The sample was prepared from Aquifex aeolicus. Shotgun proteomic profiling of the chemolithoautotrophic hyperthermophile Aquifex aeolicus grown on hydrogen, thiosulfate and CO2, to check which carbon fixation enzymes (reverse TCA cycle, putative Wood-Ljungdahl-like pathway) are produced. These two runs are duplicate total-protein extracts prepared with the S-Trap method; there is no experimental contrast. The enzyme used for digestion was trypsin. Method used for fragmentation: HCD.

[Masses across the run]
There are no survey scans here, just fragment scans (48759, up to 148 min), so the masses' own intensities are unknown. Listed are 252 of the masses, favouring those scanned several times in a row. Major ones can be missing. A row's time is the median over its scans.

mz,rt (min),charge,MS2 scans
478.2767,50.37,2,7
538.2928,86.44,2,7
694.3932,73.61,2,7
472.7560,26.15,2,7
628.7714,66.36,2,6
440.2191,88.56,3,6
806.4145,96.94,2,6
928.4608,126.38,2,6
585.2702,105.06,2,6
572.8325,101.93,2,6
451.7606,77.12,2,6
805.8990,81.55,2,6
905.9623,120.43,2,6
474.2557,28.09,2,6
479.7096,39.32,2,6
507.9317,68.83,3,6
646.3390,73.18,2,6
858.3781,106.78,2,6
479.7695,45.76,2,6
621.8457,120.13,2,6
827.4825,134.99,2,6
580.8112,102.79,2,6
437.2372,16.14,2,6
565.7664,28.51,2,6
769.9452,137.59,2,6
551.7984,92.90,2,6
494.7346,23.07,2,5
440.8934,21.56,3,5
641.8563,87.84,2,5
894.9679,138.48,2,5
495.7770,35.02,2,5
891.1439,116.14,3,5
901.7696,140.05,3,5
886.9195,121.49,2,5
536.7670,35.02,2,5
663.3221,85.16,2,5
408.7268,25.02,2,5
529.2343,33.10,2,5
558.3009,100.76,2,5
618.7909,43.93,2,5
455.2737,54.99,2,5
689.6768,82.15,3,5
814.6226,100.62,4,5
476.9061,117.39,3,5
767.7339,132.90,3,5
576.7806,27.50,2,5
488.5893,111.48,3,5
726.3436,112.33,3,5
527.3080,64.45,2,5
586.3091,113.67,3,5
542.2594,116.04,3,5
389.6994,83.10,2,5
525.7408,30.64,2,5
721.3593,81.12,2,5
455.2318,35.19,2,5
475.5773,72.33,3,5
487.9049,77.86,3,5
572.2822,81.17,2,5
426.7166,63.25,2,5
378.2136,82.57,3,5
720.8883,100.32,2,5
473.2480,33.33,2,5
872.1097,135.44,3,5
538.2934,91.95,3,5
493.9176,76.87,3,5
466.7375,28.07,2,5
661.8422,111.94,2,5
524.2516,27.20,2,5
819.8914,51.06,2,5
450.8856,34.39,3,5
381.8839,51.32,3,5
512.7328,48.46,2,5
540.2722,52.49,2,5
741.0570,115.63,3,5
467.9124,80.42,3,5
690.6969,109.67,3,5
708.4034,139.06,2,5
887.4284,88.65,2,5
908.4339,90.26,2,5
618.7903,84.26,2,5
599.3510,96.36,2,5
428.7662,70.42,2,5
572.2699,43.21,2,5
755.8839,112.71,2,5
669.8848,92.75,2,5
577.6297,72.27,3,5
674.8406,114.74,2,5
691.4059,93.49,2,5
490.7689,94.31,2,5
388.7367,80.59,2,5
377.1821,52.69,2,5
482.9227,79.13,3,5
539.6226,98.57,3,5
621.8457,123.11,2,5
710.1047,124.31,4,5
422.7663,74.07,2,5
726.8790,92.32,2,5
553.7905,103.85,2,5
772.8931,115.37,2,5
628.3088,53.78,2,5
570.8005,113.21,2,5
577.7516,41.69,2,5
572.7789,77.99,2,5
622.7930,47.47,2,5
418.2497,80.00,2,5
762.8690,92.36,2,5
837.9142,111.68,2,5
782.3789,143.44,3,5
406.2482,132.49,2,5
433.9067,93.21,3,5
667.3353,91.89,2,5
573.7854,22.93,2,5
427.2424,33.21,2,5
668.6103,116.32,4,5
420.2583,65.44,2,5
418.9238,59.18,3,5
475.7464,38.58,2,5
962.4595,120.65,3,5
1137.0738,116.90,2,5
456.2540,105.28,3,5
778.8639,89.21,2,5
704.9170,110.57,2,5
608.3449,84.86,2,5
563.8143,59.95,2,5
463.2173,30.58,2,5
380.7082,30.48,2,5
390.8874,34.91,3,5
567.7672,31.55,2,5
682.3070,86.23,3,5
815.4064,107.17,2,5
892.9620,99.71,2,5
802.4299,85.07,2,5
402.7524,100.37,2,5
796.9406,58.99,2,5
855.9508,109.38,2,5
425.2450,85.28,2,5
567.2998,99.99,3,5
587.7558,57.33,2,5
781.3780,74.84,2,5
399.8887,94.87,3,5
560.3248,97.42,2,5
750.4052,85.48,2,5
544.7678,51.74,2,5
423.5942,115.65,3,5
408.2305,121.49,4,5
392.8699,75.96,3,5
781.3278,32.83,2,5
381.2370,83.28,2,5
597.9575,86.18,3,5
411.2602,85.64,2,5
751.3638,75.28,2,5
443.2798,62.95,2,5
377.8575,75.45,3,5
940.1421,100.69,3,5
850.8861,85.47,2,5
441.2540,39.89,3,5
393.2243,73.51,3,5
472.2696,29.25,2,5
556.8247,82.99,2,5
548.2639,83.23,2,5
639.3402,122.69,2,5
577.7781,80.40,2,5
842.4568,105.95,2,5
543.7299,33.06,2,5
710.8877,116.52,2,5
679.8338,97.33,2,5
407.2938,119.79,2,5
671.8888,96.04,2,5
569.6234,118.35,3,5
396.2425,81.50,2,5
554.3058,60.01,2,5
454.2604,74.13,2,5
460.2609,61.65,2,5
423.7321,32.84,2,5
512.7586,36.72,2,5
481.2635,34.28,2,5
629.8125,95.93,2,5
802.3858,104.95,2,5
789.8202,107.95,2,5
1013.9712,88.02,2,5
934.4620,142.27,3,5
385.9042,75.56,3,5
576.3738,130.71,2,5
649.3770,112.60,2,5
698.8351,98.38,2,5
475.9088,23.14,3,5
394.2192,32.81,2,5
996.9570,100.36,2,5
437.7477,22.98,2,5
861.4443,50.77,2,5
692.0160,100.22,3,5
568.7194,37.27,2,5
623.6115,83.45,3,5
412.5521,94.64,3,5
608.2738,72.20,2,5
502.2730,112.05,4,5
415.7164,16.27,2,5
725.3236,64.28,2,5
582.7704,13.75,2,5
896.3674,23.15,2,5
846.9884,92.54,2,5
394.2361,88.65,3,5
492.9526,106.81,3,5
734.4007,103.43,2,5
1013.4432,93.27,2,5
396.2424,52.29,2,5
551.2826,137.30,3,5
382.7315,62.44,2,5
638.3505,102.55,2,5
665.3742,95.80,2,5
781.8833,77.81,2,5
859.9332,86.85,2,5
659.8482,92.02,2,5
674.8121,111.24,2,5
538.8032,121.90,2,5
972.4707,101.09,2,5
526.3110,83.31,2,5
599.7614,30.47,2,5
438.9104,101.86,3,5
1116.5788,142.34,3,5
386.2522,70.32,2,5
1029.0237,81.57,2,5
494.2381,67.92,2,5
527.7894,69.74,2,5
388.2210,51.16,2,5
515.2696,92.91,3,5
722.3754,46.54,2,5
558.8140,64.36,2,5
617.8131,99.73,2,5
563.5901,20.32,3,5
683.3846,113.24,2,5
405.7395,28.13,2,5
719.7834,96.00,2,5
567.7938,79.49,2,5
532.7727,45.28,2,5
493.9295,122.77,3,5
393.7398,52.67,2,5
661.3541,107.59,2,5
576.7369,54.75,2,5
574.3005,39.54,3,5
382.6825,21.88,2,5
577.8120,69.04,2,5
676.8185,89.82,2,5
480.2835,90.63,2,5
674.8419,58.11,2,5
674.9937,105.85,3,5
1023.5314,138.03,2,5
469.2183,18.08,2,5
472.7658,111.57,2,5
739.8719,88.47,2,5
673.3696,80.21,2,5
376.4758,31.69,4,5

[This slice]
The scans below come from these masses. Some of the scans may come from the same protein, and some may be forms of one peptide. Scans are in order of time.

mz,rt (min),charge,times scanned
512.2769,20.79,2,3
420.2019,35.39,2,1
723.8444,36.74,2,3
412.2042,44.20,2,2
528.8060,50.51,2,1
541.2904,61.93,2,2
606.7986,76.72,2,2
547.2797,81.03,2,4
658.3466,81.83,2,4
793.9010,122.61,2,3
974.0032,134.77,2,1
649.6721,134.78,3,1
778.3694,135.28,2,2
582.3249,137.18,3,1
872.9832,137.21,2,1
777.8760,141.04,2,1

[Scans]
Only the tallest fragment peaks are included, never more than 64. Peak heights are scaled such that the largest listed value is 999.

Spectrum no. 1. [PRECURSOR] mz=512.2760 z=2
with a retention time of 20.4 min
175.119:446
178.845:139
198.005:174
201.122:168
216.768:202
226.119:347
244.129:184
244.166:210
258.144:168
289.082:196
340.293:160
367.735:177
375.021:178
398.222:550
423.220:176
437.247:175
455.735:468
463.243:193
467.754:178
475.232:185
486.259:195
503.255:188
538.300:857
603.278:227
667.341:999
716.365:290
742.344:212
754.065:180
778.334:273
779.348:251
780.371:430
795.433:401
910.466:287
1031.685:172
Marked peaks: 175.119 y1, 437.247 y3, 538.300 y4, 667.341 y5, 795.433 y6, 398.222 y6^2, 910.466 y7, 455.735 y7^2, 486.259 b4, 201.122 a2, 244.129 DK internal, 258.144 KE internal
Assignment: LDKETVYR
Match probability: 0.99
Next best: -

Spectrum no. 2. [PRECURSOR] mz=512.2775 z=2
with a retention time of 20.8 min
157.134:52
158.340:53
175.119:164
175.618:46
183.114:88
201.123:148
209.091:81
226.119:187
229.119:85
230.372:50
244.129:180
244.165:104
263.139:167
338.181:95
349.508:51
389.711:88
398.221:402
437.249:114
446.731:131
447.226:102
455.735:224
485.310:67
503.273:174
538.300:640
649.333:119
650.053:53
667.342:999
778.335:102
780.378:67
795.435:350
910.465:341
Same precursor as scan 1 and at about the same time. Recurring here: that scan's y1, y3, y4, y5, y6, y6^2, y7 and y7^2.
Marked peaks: 175.119 y1, 338.181 y2, 437.249 y3, 538.300 y4, 667.342 y5, 795.435 y6, 398.221 y6^2, 910.465 y7, 455.735 y7^2, 229.119 b2, 649.333 y5-18, 389.711 y6-17^2, 446.731 y7-18^2, 447.226 y7-17^2, 201.123 a2, 503.273 parent-18^2, 244.129 DK internal, 263.139 VY internal
Assignment: LDKETVYR
Match probability: 0.99
Next best: -

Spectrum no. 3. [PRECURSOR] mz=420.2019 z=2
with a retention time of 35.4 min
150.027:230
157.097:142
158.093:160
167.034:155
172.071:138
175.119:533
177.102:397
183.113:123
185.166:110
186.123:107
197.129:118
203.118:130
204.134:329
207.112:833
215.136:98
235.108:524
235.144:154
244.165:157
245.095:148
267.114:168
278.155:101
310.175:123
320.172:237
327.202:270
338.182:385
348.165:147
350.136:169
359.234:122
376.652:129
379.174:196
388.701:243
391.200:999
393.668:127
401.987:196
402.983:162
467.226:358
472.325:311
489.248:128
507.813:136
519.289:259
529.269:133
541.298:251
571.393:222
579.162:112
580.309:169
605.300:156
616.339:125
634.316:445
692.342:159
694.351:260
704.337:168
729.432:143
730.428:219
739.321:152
Marked peaks: 391.200 y3, 605.300 y5, 235.108 b2, 350.136 b3, 327.202 y3-64, 541.298 y5-64, 207.112 a2
Assignment: AYDVPM[+15.9949]K
Match probability: 0.80
Next best: -

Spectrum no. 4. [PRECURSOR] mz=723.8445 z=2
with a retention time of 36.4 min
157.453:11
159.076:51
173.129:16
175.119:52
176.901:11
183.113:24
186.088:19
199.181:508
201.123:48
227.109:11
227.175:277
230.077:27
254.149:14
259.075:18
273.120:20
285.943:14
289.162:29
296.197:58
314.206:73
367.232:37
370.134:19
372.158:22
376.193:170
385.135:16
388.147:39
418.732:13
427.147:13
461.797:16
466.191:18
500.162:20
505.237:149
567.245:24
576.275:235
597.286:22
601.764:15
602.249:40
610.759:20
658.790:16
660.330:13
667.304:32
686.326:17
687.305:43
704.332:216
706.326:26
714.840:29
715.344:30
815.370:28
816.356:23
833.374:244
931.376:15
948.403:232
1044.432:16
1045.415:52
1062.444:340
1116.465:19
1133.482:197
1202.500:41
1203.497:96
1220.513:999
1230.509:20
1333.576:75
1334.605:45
Marked peaks: 175.119 y1, 289.162 y2, 376.193 y3, 505.237 y4, 576.275 y5, 704.332 y6, 833.374 y7, 948.403 y8, 1062.444 y9, 1133.482 y10, 567.245 y10^2, 1220.513 y11, 610.759 y11^2, 667.304 y12^2, 227.175 b2, 314.206 b3, 686.326 y6-18, 687.305 y6-17, 815.370 y7-18, 816.356 y7-17, 931.376 y8-17, 466.191 y8-17^2, 1044.432 y9-18, 1045.415 y9-17, 1202.500 y11-18, 1203.497 y11-17, 602.249 y11-17^2, 658.790 y12-17^2, 296.197 b3-18, 367.232 b4-18, 597.286 b6-17, 199.181 a2, 714.840 parent-18^2, 159.076 SA internal, 173.129 LS-28 internal, 183.113 LS-18 internal, 186.088 AN internal, 201.123 LS internal, 230.077 ND internal, 273.120 SAN internal, 388.147 SAND internal, 715.344 parent-18^2 iso1
Assignment: ILSANDEQAESNR
Match probability: 0.99
Next best: -

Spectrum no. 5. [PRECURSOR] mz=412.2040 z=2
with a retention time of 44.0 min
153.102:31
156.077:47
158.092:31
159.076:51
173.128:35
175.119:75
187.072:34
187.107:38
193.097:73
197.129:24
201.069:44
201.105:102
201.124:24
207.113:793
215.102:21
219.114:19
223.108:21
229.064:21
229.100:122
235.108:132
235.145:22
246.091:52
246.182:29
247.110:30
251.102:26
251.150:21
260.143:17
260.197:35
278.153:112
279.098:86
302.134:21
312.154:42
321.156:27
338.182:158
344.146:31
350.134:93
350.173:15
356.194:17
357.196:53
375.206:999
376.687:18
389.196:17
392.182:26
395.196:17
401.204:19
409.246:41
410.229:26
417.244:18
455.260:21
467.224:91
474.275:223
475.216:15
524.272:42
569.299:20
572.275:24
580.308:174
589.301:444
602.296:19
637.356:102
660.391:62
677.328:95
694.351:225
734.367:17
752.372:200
Marked peaks: 278.153 y2, 375.206 y3, 474.275 y4, 589.301 y5, 752.372 y6, 376.687 y6^2, 235.108 b2, 350.134 b3, 260.143 y2-18, 357.196 y3-18, 572.275 y5-17, 207.113 a2, 187.107 DV-28 internal, 197.129 VP internal, 201.105 PM-28 internal, 215.102 DV internal, 229.100 PM internal, 251.102 YD-28 internal, 279.098 YD internal, 312.154 DVP internal, 475.216 YDVP internal
Assignment: AYDVPMK
Match probability: 0.99
Next best: -

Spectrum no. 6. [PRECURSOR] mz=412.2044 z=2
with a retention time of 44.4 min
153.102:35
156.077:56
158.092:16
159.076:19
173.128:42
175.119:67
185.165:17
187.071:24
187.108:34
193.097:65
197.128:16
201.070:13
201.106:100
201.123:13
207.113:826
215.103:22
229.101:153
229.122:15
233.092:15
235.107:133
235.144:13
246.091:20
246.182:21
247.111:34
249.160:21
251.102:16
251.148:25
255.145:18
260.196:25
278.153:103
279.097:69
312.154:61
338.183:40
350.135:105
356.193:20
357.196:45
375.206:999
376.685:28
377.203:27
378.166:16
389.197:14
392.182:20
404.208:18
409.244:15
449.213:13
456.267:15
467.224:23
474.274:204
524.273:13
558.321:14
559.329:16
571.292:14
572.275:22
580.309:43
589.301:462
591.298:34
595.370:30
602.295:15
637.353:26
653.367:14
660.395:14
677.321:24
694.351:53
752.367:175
The same precursor as scan 5 and at about the same time. The peaks in common include that scan's b2, b3, y2, y3, y4, y5, y6 and y6^2.
Marked peaks: 278.153 y2, 375.206 y3, 474.274 y4, 589.301 y5, 752.367 y6, 376.685 y6^2, 235.107 b2, 350.135 b3, 357.196 y3-18, 456.267 y4-18, 571.292 y5-18, 572.275 y5-17, 207.113 a2, 187.108 DV-28 internal, 197.128 VP internal, 201.106 PM-28 internal, 215.103 DV internal, 229.101 PM internal, 251.102 YD-28 internal, 279.097 YD internal, 312.154 DVP internal, 378.166 YDV internal
Assignment: AYDVPMK
Match probability: 0.99
Next best: -

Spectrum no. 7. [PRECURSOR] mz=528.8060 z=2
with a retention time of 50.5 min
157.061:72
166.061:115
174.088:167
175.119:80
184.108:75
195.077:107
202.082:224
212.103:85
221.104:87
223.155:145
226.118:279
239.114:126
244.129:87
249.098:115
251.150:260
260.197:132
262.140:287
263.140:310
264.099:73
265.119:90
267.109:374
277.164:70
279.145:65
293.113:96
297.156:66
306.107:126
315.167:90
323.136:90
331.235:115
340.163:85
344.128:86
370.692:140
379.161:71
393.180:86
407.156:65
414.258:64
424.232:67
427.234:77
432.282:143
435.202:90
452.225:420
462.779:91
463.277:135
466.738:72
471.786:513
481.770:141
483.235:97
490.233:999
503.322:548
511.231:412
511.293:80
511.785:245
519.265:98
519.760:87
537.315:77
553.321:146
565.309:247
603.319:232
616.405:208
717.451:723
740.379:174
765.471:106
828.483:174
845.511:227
Marked peaks: 260.197 y2, 331.235 y3, 432.282 y4, 503.322 y5, 616.405 y6, 717.451 y7, 845.511 y8, 471.786 y9^2, 212.103 b2, 340.163 b3, 828.483 y8-17, 414.258 y8-18^2, 462.779 y9-18^2, 463.277 y9-17^2, 195.077 b2-17, 323.136 b3-17, 184.108 a2, 226.118 ATA-18 internal, 244.129 ATA internal, 511.293 PQTIA internal
Assignment: NPQTIATAIK
Match probability: 0.99
Next best: -
Probably co-isolated: NSLHIPMDK, 2+, precursor 527.77. Ions: 202.082 b2, 262.140 y2, 315.167 b3, 393.180 y3, 452.225 b4, 490.233 y4, 565.309 b5, 603.319 y5, 740.379 y6

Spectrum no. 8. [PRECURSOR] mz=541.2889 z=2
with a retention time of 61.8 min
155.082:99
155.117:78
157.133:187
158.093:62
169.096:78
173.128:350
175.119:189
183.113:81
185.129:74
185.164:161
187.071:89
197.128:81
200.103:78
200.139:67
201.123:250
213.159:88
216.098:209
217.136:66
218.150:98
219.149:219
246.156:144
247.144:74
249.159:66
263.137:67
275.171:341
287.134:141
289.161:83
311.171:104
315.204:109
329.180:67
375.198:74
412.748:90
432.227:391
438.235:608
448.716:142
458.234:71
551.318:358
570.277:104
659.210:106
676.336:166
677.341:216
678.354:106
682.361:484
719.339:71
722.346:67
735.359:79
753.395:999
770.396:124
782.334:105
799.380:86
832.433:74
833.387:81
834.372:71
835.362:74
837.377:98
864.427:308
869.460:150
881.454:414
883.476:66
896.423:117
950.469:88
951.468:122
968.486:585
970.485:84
Marked peaks: 218.150 y2, 275.171 y3, 438.235 y4, 551.318 y5, 682.361 y6, 753.395 y7, 881.454 y8, 968.486 y9, 201.123 b2, 329.180 b3, 864.427 b8, 200.139 y2-18, 950.469 y9-18, 951.468 y9-17, 183.113 b2-18, 311.171 b3-18, 173.128 a2, 200.103 QA internal, 216.098 SQ internal, 287.134 SQA internal
Assignment: LSQAMIYGAK
Match probability: 0.99
Next best: -

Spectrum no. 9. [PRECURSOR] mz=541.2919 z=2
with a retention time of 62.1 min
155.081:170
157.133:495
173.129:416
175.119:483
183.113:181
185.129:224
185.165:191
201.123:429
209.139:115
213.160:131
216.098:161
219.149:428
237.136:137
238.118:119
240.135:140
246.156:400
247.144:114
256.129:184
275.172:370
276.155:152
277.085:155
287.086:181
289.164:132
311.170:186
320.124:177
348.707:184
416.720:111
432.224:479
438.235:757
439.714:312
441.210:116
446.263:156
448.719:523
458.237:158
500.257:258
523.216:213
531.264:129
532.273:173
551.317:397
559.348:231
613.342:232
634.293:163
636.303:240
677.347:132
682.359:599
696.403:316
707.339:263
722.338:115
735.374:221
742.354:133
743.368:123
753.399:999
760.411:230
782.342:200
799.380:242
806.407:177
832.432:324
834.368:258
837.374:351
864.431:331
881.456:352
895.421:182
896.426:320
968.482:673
Same precursor as scan 8 and at about the same time. The peaks in common include scan 8's b8, y3, y4, y5, y6, y7, y8 and y9.
Marked peaks: 275.172 y3, 438.235 y4, 551.317 y5, 682.359 y6, 753.399 y7, 881.456 y8, 968.482 y9, 201.123 b2, 531.264 b5, 864.431 b8, 183.113 b2-18, 311.170 b3-18, 173.129 a2
Assignment: LSQAMIYGAK
Match probability: 0.90
Next best: -

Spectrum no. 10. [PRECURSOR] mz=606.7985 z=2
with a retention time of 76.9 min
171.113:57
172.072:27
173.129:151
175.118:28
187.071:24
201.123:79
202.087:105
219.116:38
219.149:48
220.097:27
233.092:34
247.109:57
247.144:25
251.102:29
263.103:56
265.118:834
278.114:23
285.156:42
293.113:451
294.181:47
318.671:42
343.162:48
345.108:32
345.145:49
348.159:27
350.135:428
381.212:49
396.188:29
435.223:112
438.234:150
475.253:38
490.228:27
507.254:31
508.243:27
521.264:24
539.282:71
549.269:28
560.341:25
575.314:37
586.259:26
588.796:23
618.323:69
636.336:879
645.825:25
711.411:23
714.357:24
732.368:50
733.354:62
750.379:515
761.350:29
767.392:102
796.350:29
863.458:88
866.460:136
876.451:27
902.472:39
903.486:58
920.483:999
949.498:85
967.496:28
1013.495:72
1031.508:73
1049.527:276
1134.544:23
Marked peaks: 294.181 y2, 381.212 y3, 438.234 y4, 539.282 y5, 636.336 y6, 318.671 y6^2, 750.379 y7, 863.458 y8, 920.483 y9, 1049.527 y10, 293.113 b2, 350.135 b3, 618.323 y6-18, 732.368 y7-18, 733.354 y7-17, 902.472 y9-18, 1031.508 y10-18, 265.118 a2, 171.113 GL internal, 187.071 EG internal, 285.156 GLN internal, 343.162 PTGS internal, 490.228 PTGSF internal
Assignment: YEGLNPTGSFK
Match probability: 0.99
Next best: -

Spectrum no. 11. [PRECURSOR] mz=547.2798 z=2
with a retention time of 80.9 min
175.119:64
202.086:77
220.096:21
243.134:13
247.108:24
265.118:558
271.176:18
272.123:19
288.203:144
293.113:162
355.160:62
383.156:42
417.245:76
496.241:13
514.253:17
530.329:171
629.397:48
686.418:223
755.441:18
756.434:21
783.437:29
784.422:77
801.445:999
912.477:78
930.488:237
Marked peaks: none
Assignment: unassigned

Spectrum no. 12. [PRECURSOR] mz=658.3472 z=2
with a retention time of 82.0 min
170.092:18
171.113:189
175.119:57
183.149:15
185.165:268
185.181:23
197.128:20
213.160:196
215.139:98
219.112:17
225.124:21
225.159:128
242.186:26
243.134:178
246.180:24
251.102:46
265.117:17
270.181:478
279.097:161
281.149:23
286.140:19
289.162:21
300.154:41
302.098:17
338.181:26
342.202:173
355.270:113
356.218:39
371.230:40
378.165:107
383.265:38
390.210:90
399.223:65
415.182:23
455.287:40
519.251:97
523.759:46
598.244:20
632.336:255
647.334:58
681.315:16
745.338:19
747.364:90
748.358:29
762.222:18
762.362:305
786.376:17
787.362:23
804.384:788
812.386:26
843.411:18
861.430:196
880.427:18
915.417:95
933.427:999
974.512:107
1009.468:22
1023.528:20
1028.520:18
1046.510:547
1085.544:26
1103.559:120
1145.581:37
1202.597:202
Marked peaks: 175.119 y1, 289.162 y2, 390.210 y3, 519.251 y4, 632.336 y5, 747.364 y6, 804.384 y7, 933.427 y8, 1046.510 y9, 523.759 y9^2, 1145.581 y10, 1202.597 y11, 171.113 b2, 270.181 b3, 383.265 b4, 786.376 y7-18, 787.362 y7-17, 915.417 y8-18, 242.186 a3, 355.270 a4, 185.165 VI-28 internal, 213.160 VI internal, 215.139 IE-28 internal, 225.124 IE-18 internal, 243.134 IE internal, 286.140 GDL internal, 300.154 IEG internal, 302.098 EGD internal, 342.202 VIE internal, 399.223 GVIE internal, 415.182 IEGD internal
Assignment: IGVIEGDLETNR
Match probability: 0.99
Next best: -

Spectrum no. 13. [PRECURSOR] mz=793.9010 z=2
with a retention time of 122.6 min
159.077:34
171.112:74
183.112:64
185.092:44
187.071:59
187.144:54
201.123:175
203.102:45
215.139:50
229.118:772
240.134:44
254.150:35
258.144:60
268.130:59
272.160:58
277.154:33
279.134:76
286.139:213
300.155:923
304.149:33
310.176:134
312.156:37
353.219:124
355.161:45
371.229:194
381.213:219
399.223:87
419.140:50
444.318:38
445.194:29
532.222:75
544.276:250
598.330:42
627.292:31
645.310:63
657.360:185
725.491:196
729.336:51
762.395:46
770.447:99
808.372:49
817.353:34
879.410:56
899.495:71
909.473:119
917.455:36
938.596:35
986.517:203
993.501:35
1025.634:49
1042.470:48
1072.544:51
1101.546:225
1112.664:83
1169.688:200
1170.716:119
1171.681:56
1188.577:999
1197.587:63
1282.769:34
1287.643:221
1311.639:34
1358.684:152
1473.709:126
Marked peaks: 310.176 y2, 381.213 y3, 544.276 y4, 657.360 y5, 770.447 y6, 986.517 y8, 1101.546 y9, 1188.577 y10, 1287.643 y11, 1358.684 y12, 1473.709 y13, 229.118 b2, 300.155 b3, 399.223 b4, 817.353 b8, 201.123 a2, 272.160 a3, 371.229 a4, 159.077 DA-28 internal, 171.112 AV internal, 187.071 DA internal, 240.134 AVS-18 internal, 258.144 AVS internal, 277.154 LY internal, 286.139 DAV internal, 419.140 SDSE internal, 445.194 DSEI internal
Assignment: IDAVSDSEILYAYK
Match probability: 0.99
Next best: -

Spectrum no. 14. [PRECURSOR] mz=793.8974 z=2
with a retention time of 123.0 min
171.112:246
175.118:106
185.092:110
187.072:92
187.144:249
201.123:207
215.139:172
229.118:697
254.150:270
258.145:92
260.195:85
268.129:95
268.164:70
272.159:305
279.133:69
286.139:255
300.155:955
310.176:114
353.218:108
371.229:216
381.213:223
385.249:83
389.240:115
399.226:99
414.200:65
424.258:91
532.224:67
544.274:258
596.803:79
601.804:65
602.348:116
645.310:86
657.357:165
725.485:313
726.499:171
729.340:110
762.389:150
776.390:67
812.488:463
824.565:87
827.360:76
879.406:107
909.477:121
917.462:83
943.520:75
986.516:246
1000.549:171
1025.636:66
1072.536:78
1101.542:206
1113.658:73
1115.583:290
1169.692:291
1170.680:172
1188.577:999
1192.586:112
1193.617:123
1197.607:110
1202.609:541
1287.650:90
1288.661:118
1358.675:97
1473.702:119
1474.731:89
The same precursor as scan 13 and at about the same time. Recurring here: scan 13's y4, y5, y8, y9, y10, y11, y12 and y13.
Marked peaks: 310.176 y2, 381.213 y3, 544.274 y4, 657.357 y5, 986.516 y8, 1101.542 y9, 1188.577 y10, 1287.650 y11, 1358.675 y12, 1473.702 y13, 229.118 b2, 300.155 b3, 399.226 b4, 201.123 a2, 272.159 a3, 371.229 a4, 171.112 AV internal, 187.072 DA internal, 258.145 AVS internal, 286.139 DAV internal, 1288.661 y11 iso1
Assignment: IDAVSDSEILYAYK
Match probability: 0.99
Next best: -

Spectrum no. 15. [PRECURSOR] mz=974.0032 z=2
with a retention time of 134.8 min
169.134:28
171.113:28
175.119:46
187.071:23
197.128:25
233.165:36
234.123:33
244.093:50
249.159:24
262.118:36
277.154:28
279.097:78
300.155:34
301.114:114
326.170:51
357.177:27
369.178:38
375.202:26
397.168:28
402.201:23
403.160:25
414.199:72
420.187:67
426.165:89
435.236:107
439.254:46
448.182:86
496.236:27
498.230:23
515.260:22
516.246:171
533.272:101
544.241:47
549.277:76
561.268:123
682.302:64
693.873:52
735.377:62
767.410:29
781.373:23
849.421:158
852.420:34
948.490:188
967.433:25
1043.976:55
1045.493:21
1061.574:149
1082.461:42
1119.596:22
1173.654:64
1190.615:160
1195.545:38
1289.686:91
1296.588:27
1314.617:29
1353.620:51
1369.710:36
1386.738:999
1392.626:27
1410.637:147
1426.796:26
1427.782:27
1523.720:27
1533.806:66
Marked peaks: 175.119 y1, 435.236 y3, 549.277 y4, 735.377 y6, 849.421 y7, 948.490 y8, 1061.574 y9, 1190.615 y10, 1289.686 y11, 1386.738 y12, 693.873 y12^2, 1533.806 y13, 767.410 y13^2, 171.113 b2, 300.155 b3, 414.199 b4, 561.268 b5, 1369.710 y12-17, 397.168 b4-17, 544.241 b5-17, 533.272 a5, 169.134 PV-28 internal, 187.071 GE internal, 197.128 PV internal, 234.123 NF-28 internal, 244.093 EN internal, 262.118 NF internal, 301.114 GEN internal, 326.170 PVE internal, 439.254 PVEI internal, 448.182 GENF internal
Assignment: IGENFPVEIVNSVNPYR
Match probability: 0.99
Next best: -

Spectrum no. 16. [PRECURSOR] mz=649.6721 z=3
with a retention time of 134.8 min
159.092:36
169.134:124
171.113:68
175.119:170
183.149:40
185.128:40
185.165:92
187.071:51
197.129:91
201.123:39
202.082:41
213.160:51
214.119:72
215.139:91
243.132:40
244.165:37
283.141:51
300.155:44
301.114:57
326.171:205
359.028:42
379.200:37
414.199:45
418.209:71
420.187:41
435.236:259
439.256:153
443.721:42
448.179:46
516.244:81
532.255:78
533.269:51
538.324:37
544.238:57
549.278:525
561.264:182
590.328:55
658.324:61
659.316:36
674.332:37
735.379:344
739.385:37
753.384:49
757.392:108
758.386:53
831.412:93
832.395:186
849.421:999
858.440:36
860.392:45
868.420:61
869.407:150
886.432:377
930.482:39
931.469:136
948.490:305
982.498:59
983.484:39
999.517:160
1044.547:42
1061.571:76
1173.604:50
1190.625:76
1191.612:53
Same neutral mass as scan 15, at another charge and at about the same time. Shared peaks include that scan's y1, y3, y4, y6, y7, y8, y9 and y10.
Marked peaks: 175.119 y1, 435.236 y3, 549.278 y4, 735.379 y6, 849.421 y7, 948.490 y8, 1061.571 y9, 1190.625 y10, 171.113 b2, 300.155 b3, 414.199 b4, 561.264 b5, 658.324 b6, 757.392 b7, 886.432 b8, 999.517 b9, 418.209 y3-17, 532.255 y4-17, 831.412 y7-18, 832.395 y7-17, 930.482 y8-18, 931.469 y8-17, 1044.547 y9-17, 544.238 b5-17, 739.385 b7-18, 868.420 b8-18, 869.407 b8-17, 982.498 b9-17, 533.269 a5, 858.440 a8, 169.134 PV-28 internal, 185.165 IV-28 internal, 187.071 GE internal, 197.129 PV internal, 202.082 NS internal, 213.160 IV internal, 214.119 VN internal, 215.139 EI-28 internal, 243.132 EI internal, 301.114 GEN internal, 326.171 PVE internal, 439.256 PVEI internal, 538.324 PVEIV internal
Assignment: IGENFPVEIVNSVNPYR
Match probability: 0.99
Next best: -

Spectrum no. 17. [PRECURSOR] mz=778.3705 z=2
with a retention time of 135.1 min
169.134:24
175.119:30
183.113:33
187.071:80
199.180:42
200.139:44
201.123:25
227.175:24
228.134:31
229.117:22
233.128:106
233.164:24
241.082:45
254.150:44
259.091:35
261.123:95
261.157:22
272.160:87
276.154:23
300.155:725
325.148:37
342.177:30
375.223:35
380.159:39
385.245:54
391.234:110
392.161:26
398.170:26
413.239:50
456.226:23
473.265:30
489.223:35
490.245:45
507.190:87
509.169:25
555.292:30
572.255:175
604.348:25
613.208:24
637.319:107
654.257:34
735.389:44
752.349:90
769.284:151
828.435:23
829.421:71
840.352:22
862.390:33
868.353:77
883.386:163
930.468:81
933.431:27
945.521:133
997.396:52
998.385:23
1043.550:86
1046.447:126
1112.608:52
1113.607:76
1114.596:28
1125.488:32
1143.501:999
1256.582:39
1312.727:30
Marked peaks: 276.154 y2, 375.223 y3, 490.245 y4, 637.319 y5, 752.349 y6, 883.386 y7, 1046.447 y8, 1143.501 y9, 572.255 y9^2, 1256.582 y10, 187.071 b2, 300.155 b3, 413.239 b4, 1125.488 y9-18, 272.160 a3, 385.245 a4, 199.180 LL-28 internal, 201.123 DL-28 internal, 227.175 LL internal, 229.117 DL internal, 233.128 PY-28 internal, 261.123 PY internal, 392.161 PYM internal, 507.190 PYMD internal, 509.169 MDFD internal, 654.257 PYMDF internal, 769.284 PYMDFD internal
Assignment: ADLLPYMDFDVEK
Match probability: 0.99
Next best: -

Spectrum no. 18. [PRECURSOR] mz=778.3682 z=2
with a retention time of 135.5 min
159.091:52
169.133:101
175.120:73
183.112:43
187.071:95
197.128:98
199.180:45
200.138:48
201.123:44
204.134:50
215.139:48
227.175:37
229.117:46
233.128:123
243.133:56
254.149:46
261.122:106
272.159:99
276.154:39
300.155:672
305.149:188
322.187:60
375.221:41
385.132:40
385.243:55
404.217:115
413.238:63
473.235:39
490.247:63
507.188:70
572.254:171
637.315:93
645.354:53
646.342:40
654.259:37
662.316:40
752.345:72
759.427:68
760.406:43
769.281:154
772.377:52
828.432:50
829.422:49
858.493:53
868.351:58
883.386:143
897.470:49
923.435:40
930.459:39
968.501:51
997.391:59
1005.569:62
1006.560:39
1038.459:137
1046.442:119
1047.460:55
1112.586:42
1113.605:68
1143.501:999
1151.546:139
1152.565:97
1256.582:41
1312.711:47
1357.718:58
Same precursor as scan 17 and at about the same time. Recurring here: scan 17's y4, y5, y6, y7, y8, y9, y9^2 and y10.
Marked peaks: 276.154 y2, 375.221 y3, 490.247 y4, 637.315 y5, 752.345 y6, 883.386 y7, 1046.442 y8, 1143.501 y9, 572.254 y9^2, 1256.582 y10, 187.071 b2, 300.155 b3, 413.238 b4, 272.159 a3, 385.243 a4, 199.180 LL-28 internal, 201.123 DL-28 internal, 227.175 LL internal, 229.117 DL internal, 233.128 PY-28 internal, 261.122 PY internal, 507.188 PYMD internal, 654.259 PYMDF internal, 769.281 PYMDFD internal
Assignment: ADLLPYMDFDVEK
Match probability: 0.99
Next best: -

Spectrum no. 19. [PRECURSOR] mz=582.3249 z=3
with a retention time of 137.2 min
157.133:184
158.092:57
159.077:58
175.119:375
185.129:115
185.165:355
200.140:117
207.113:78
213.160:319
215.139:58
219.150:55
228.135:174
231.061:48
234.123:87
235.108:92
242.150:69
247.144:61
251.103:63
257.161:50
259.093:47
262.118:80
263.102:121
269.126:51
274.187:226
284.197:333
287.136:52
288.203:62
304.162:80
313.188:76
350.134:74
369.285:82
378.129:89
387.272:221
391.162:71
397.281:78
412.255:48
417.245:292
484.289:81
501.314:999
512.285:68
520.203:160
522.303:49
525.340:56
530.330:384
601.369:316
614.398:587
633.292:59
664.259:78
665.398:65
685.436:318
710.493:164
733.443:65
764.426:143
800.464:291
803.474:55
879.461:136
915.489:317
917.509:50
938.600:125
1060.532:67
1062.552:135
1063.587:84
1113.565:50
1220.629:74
Marked peaks: 175.119 y1, 274.187 y2, 387.272 y3, 501.314 y4, 614.398 y5, 685.436 y6, 800.464 y7, 915.489 y8, 1062.552 y9, 1220.629 y11, 213.160 b2, 284.197 b3, 397.281 b4, 525.340 b5, 1060.532 b10, 158.092 y1-17, 257.161 y2-17, 484.289 y4-17, 665.398 b7-18, 1113.565 b11-18, 185.165 a2, 369.285 a4, 157.133 LA-28 internal, 159.077 GT internal, 185.129 LA internal, 200.140 LN-28 internal, 228.135 LN internal, 231.061 DD internal, 235.108 FD-28 internal, 242.150 IQ internal, 263.102 FD internal, 269.126 QGT-18 internal, 287.136 QGT internal, 313.188 AIQ internal, 378.129 FDD internal, 412.255 ALNI internal
Assignment: VLAIQGTFDDALNIVR
Match probability: 0.99
Next best: -
Probably co-isolated: NFEEISFDYAILER, 3+, precursor 582.62. Ions: 262.118 b2, 304.162 y2, 391.162 b3, 417.245 y3, 520.203 b4, 530.330 y4, 601.369 y5, 633.292 b5, 764.426 y6, 879.461 y7

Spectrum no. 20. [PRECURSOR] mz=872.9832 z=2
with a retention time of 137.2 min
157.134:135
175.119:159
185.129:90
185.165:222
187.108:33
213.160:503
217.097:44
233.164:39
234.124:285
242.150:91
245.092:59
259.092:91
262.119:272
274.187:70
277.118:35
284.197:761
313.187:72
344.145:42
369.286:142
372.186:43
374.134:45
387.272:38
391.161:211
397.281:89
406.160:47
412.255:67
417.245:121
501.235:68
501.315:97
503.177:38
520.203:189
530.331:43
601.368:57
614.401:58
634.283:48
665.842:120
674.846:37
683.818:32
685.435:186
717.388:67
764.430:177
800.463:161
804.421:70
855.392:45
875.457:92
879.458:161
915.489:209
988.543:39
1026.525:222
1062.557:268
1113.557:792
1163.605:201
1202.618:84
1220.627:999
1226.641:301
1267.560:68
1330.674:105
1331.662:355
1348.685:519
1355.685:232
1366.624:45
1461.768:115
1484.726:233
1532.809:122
Same neutral mass as scan 19, in a different charge state and at about the same time. Recurring here: scan 19's y3, y4, y5, y6, y7, y8, y9 and y11.
Marked peaks: 175.119 y1, 274.187 y2, 387.272 y3, 501.315 y4, 614.401 y5, 685.435 y6, 800.463 y7, 915.489 y8, 1062.557 y9, 1163.605 y10, 1220.627 y11, 1348.685 y12, 674.846 y12^2, 1461.768 y13, 1532.809 y14, 213.160 b2, 284.197 b3, 397.281 b4, 1202.618 y11-18, 1330.674 y12-18, 1331.662 y12-17, 665.842 y12-18^2, 1113.557 b11-18, 1226.641 b12-18, 185.165 a2, 369.286 a4, 157.134 LA-28 internal, 185.129 LA internal, 242.150 IQ internal, 313.187 AIQ internal, 412.255 ALNI internal
Assignment: VLAIQGTFDDALNIVR
Match probability: 0.99
Next best: -
Probably co-isolated: NFEEISFDYAILER, 2+, precursor 873.42. Ions: 262.119 b2, 391.161 b3, 417.245 y3, 520.203 b4, 530.331 y4, 601.368 y5, 764.430 y6, 879.458 y7, 1026.525 y8, 1355.685 y11, 1484.726 y12

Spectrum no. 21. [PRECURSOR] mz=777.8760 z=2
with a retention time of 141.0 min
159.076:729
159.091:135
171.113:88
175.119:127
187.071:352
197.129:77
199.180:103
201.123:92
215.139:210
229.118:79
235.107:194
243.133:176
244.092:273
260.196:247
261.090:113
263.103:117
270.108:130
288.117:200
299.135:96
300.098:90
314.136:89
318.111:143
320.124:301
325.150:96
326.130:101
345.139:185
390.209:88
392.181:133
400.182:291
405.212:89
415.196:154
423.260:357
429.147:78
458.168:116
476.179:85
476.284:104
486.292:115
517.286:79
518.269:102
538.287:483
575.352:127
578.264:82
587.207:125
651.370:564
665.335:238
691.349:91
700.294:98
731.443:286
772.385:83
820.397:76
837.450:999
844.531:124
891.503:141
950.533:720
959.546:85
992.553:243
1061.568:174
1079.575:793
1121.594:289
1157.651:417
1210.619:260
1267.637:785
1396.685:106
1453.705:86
Marked peaks: 260.196 y2, 423.260 y3, 538.287 y4, 651.370 y5, 837.450 y6, 950.533 y7, 1079.575 y8, 1210.619 y9, 1267.637 y10, 1396.685 y11, 1453.705 y12, 159.076 b2, 288.117 b3, 345.139 b4, 476.179 b5, 1061.568 y8-18, 270.108 b3-18, 458.168 b5-18, 587.207 b6-18, 700.294 b7-18, 187.071 GE internal, 201.123 LD-28 internal, 215.139 EL-28 internal, 229.118 LD internal, 243.133 EL internal, 244.092 GEG internal, 261.090 ME internal, 300.098 EGM-18 internal, 318.111 EGM internal, 392.181 LDY internal, 415.196 WLD internal, 578.264 WLDY internal, 159.091 imm(W)
Assignment: TGEGMELWLDYLK
Match probability: 0.99
Next best: -

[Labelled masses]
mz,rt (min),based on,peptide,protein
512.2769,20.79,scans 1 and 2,LDKETVYR,aq_1324
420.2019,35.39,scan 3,AYDVPM[+15.9949]K (uncertain),"aq_1324, if the peptide is right"
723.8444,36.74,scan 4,ILSANDEQAESNR,hypB
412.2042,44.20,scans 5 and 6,AYDVPMK,aq_1324
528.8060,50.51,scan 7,NPQTIATAIK,thrC2
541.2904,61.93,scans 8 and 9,LSQAMIYGAK,thrC2
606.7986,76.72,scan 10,YEGLNPTGSFK,thrC2
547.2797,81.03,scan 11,no label,-
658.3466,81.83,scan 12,IGVIEGDLETNR,hypB
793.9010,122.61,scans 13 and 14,IDAVSDSEILYAYK,thrC2
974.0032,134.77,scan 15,IGENFPVEIVNSVNPYR,thrC2
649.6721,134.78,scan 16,IGENFPVEIVNSVNPYR,thrC2
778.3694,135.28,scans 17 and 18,ADLLPYMDFDVEK,hypB
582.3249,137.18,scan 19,VLAIQGTFDDALNIVR,thrC2
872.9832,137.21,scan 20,VLAIQGTFDDALNIVR,thrC2
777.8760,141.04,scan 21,TGEGMELWLDYLK,hypB

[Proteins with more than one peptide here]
- Scans 1, 2, 5 and 6: 2 peptides of Uncharacterized protein aq_1324 (aq_1324, O67344). These scans cover residues 44-58 of its 192 residues. Scan 3 may belong here too.
- Scans 4, 12, 17, 18 and 21: 4 peptides of Hydrogenase expression/formation protein B (hypB, O66901). These scans cover residues 41-53, 91-102, 197-209 and 230-242 of its 259 residues.
- Scans 7, 8, 9, 10, 13, 14, 15, 16, 19 and 20: 6 peptides of Threonine synthase (thrC2, O66740). These scans cover residues 53-63, 119-144, 146-162, 235-244 and 265-278 of its 352 residues.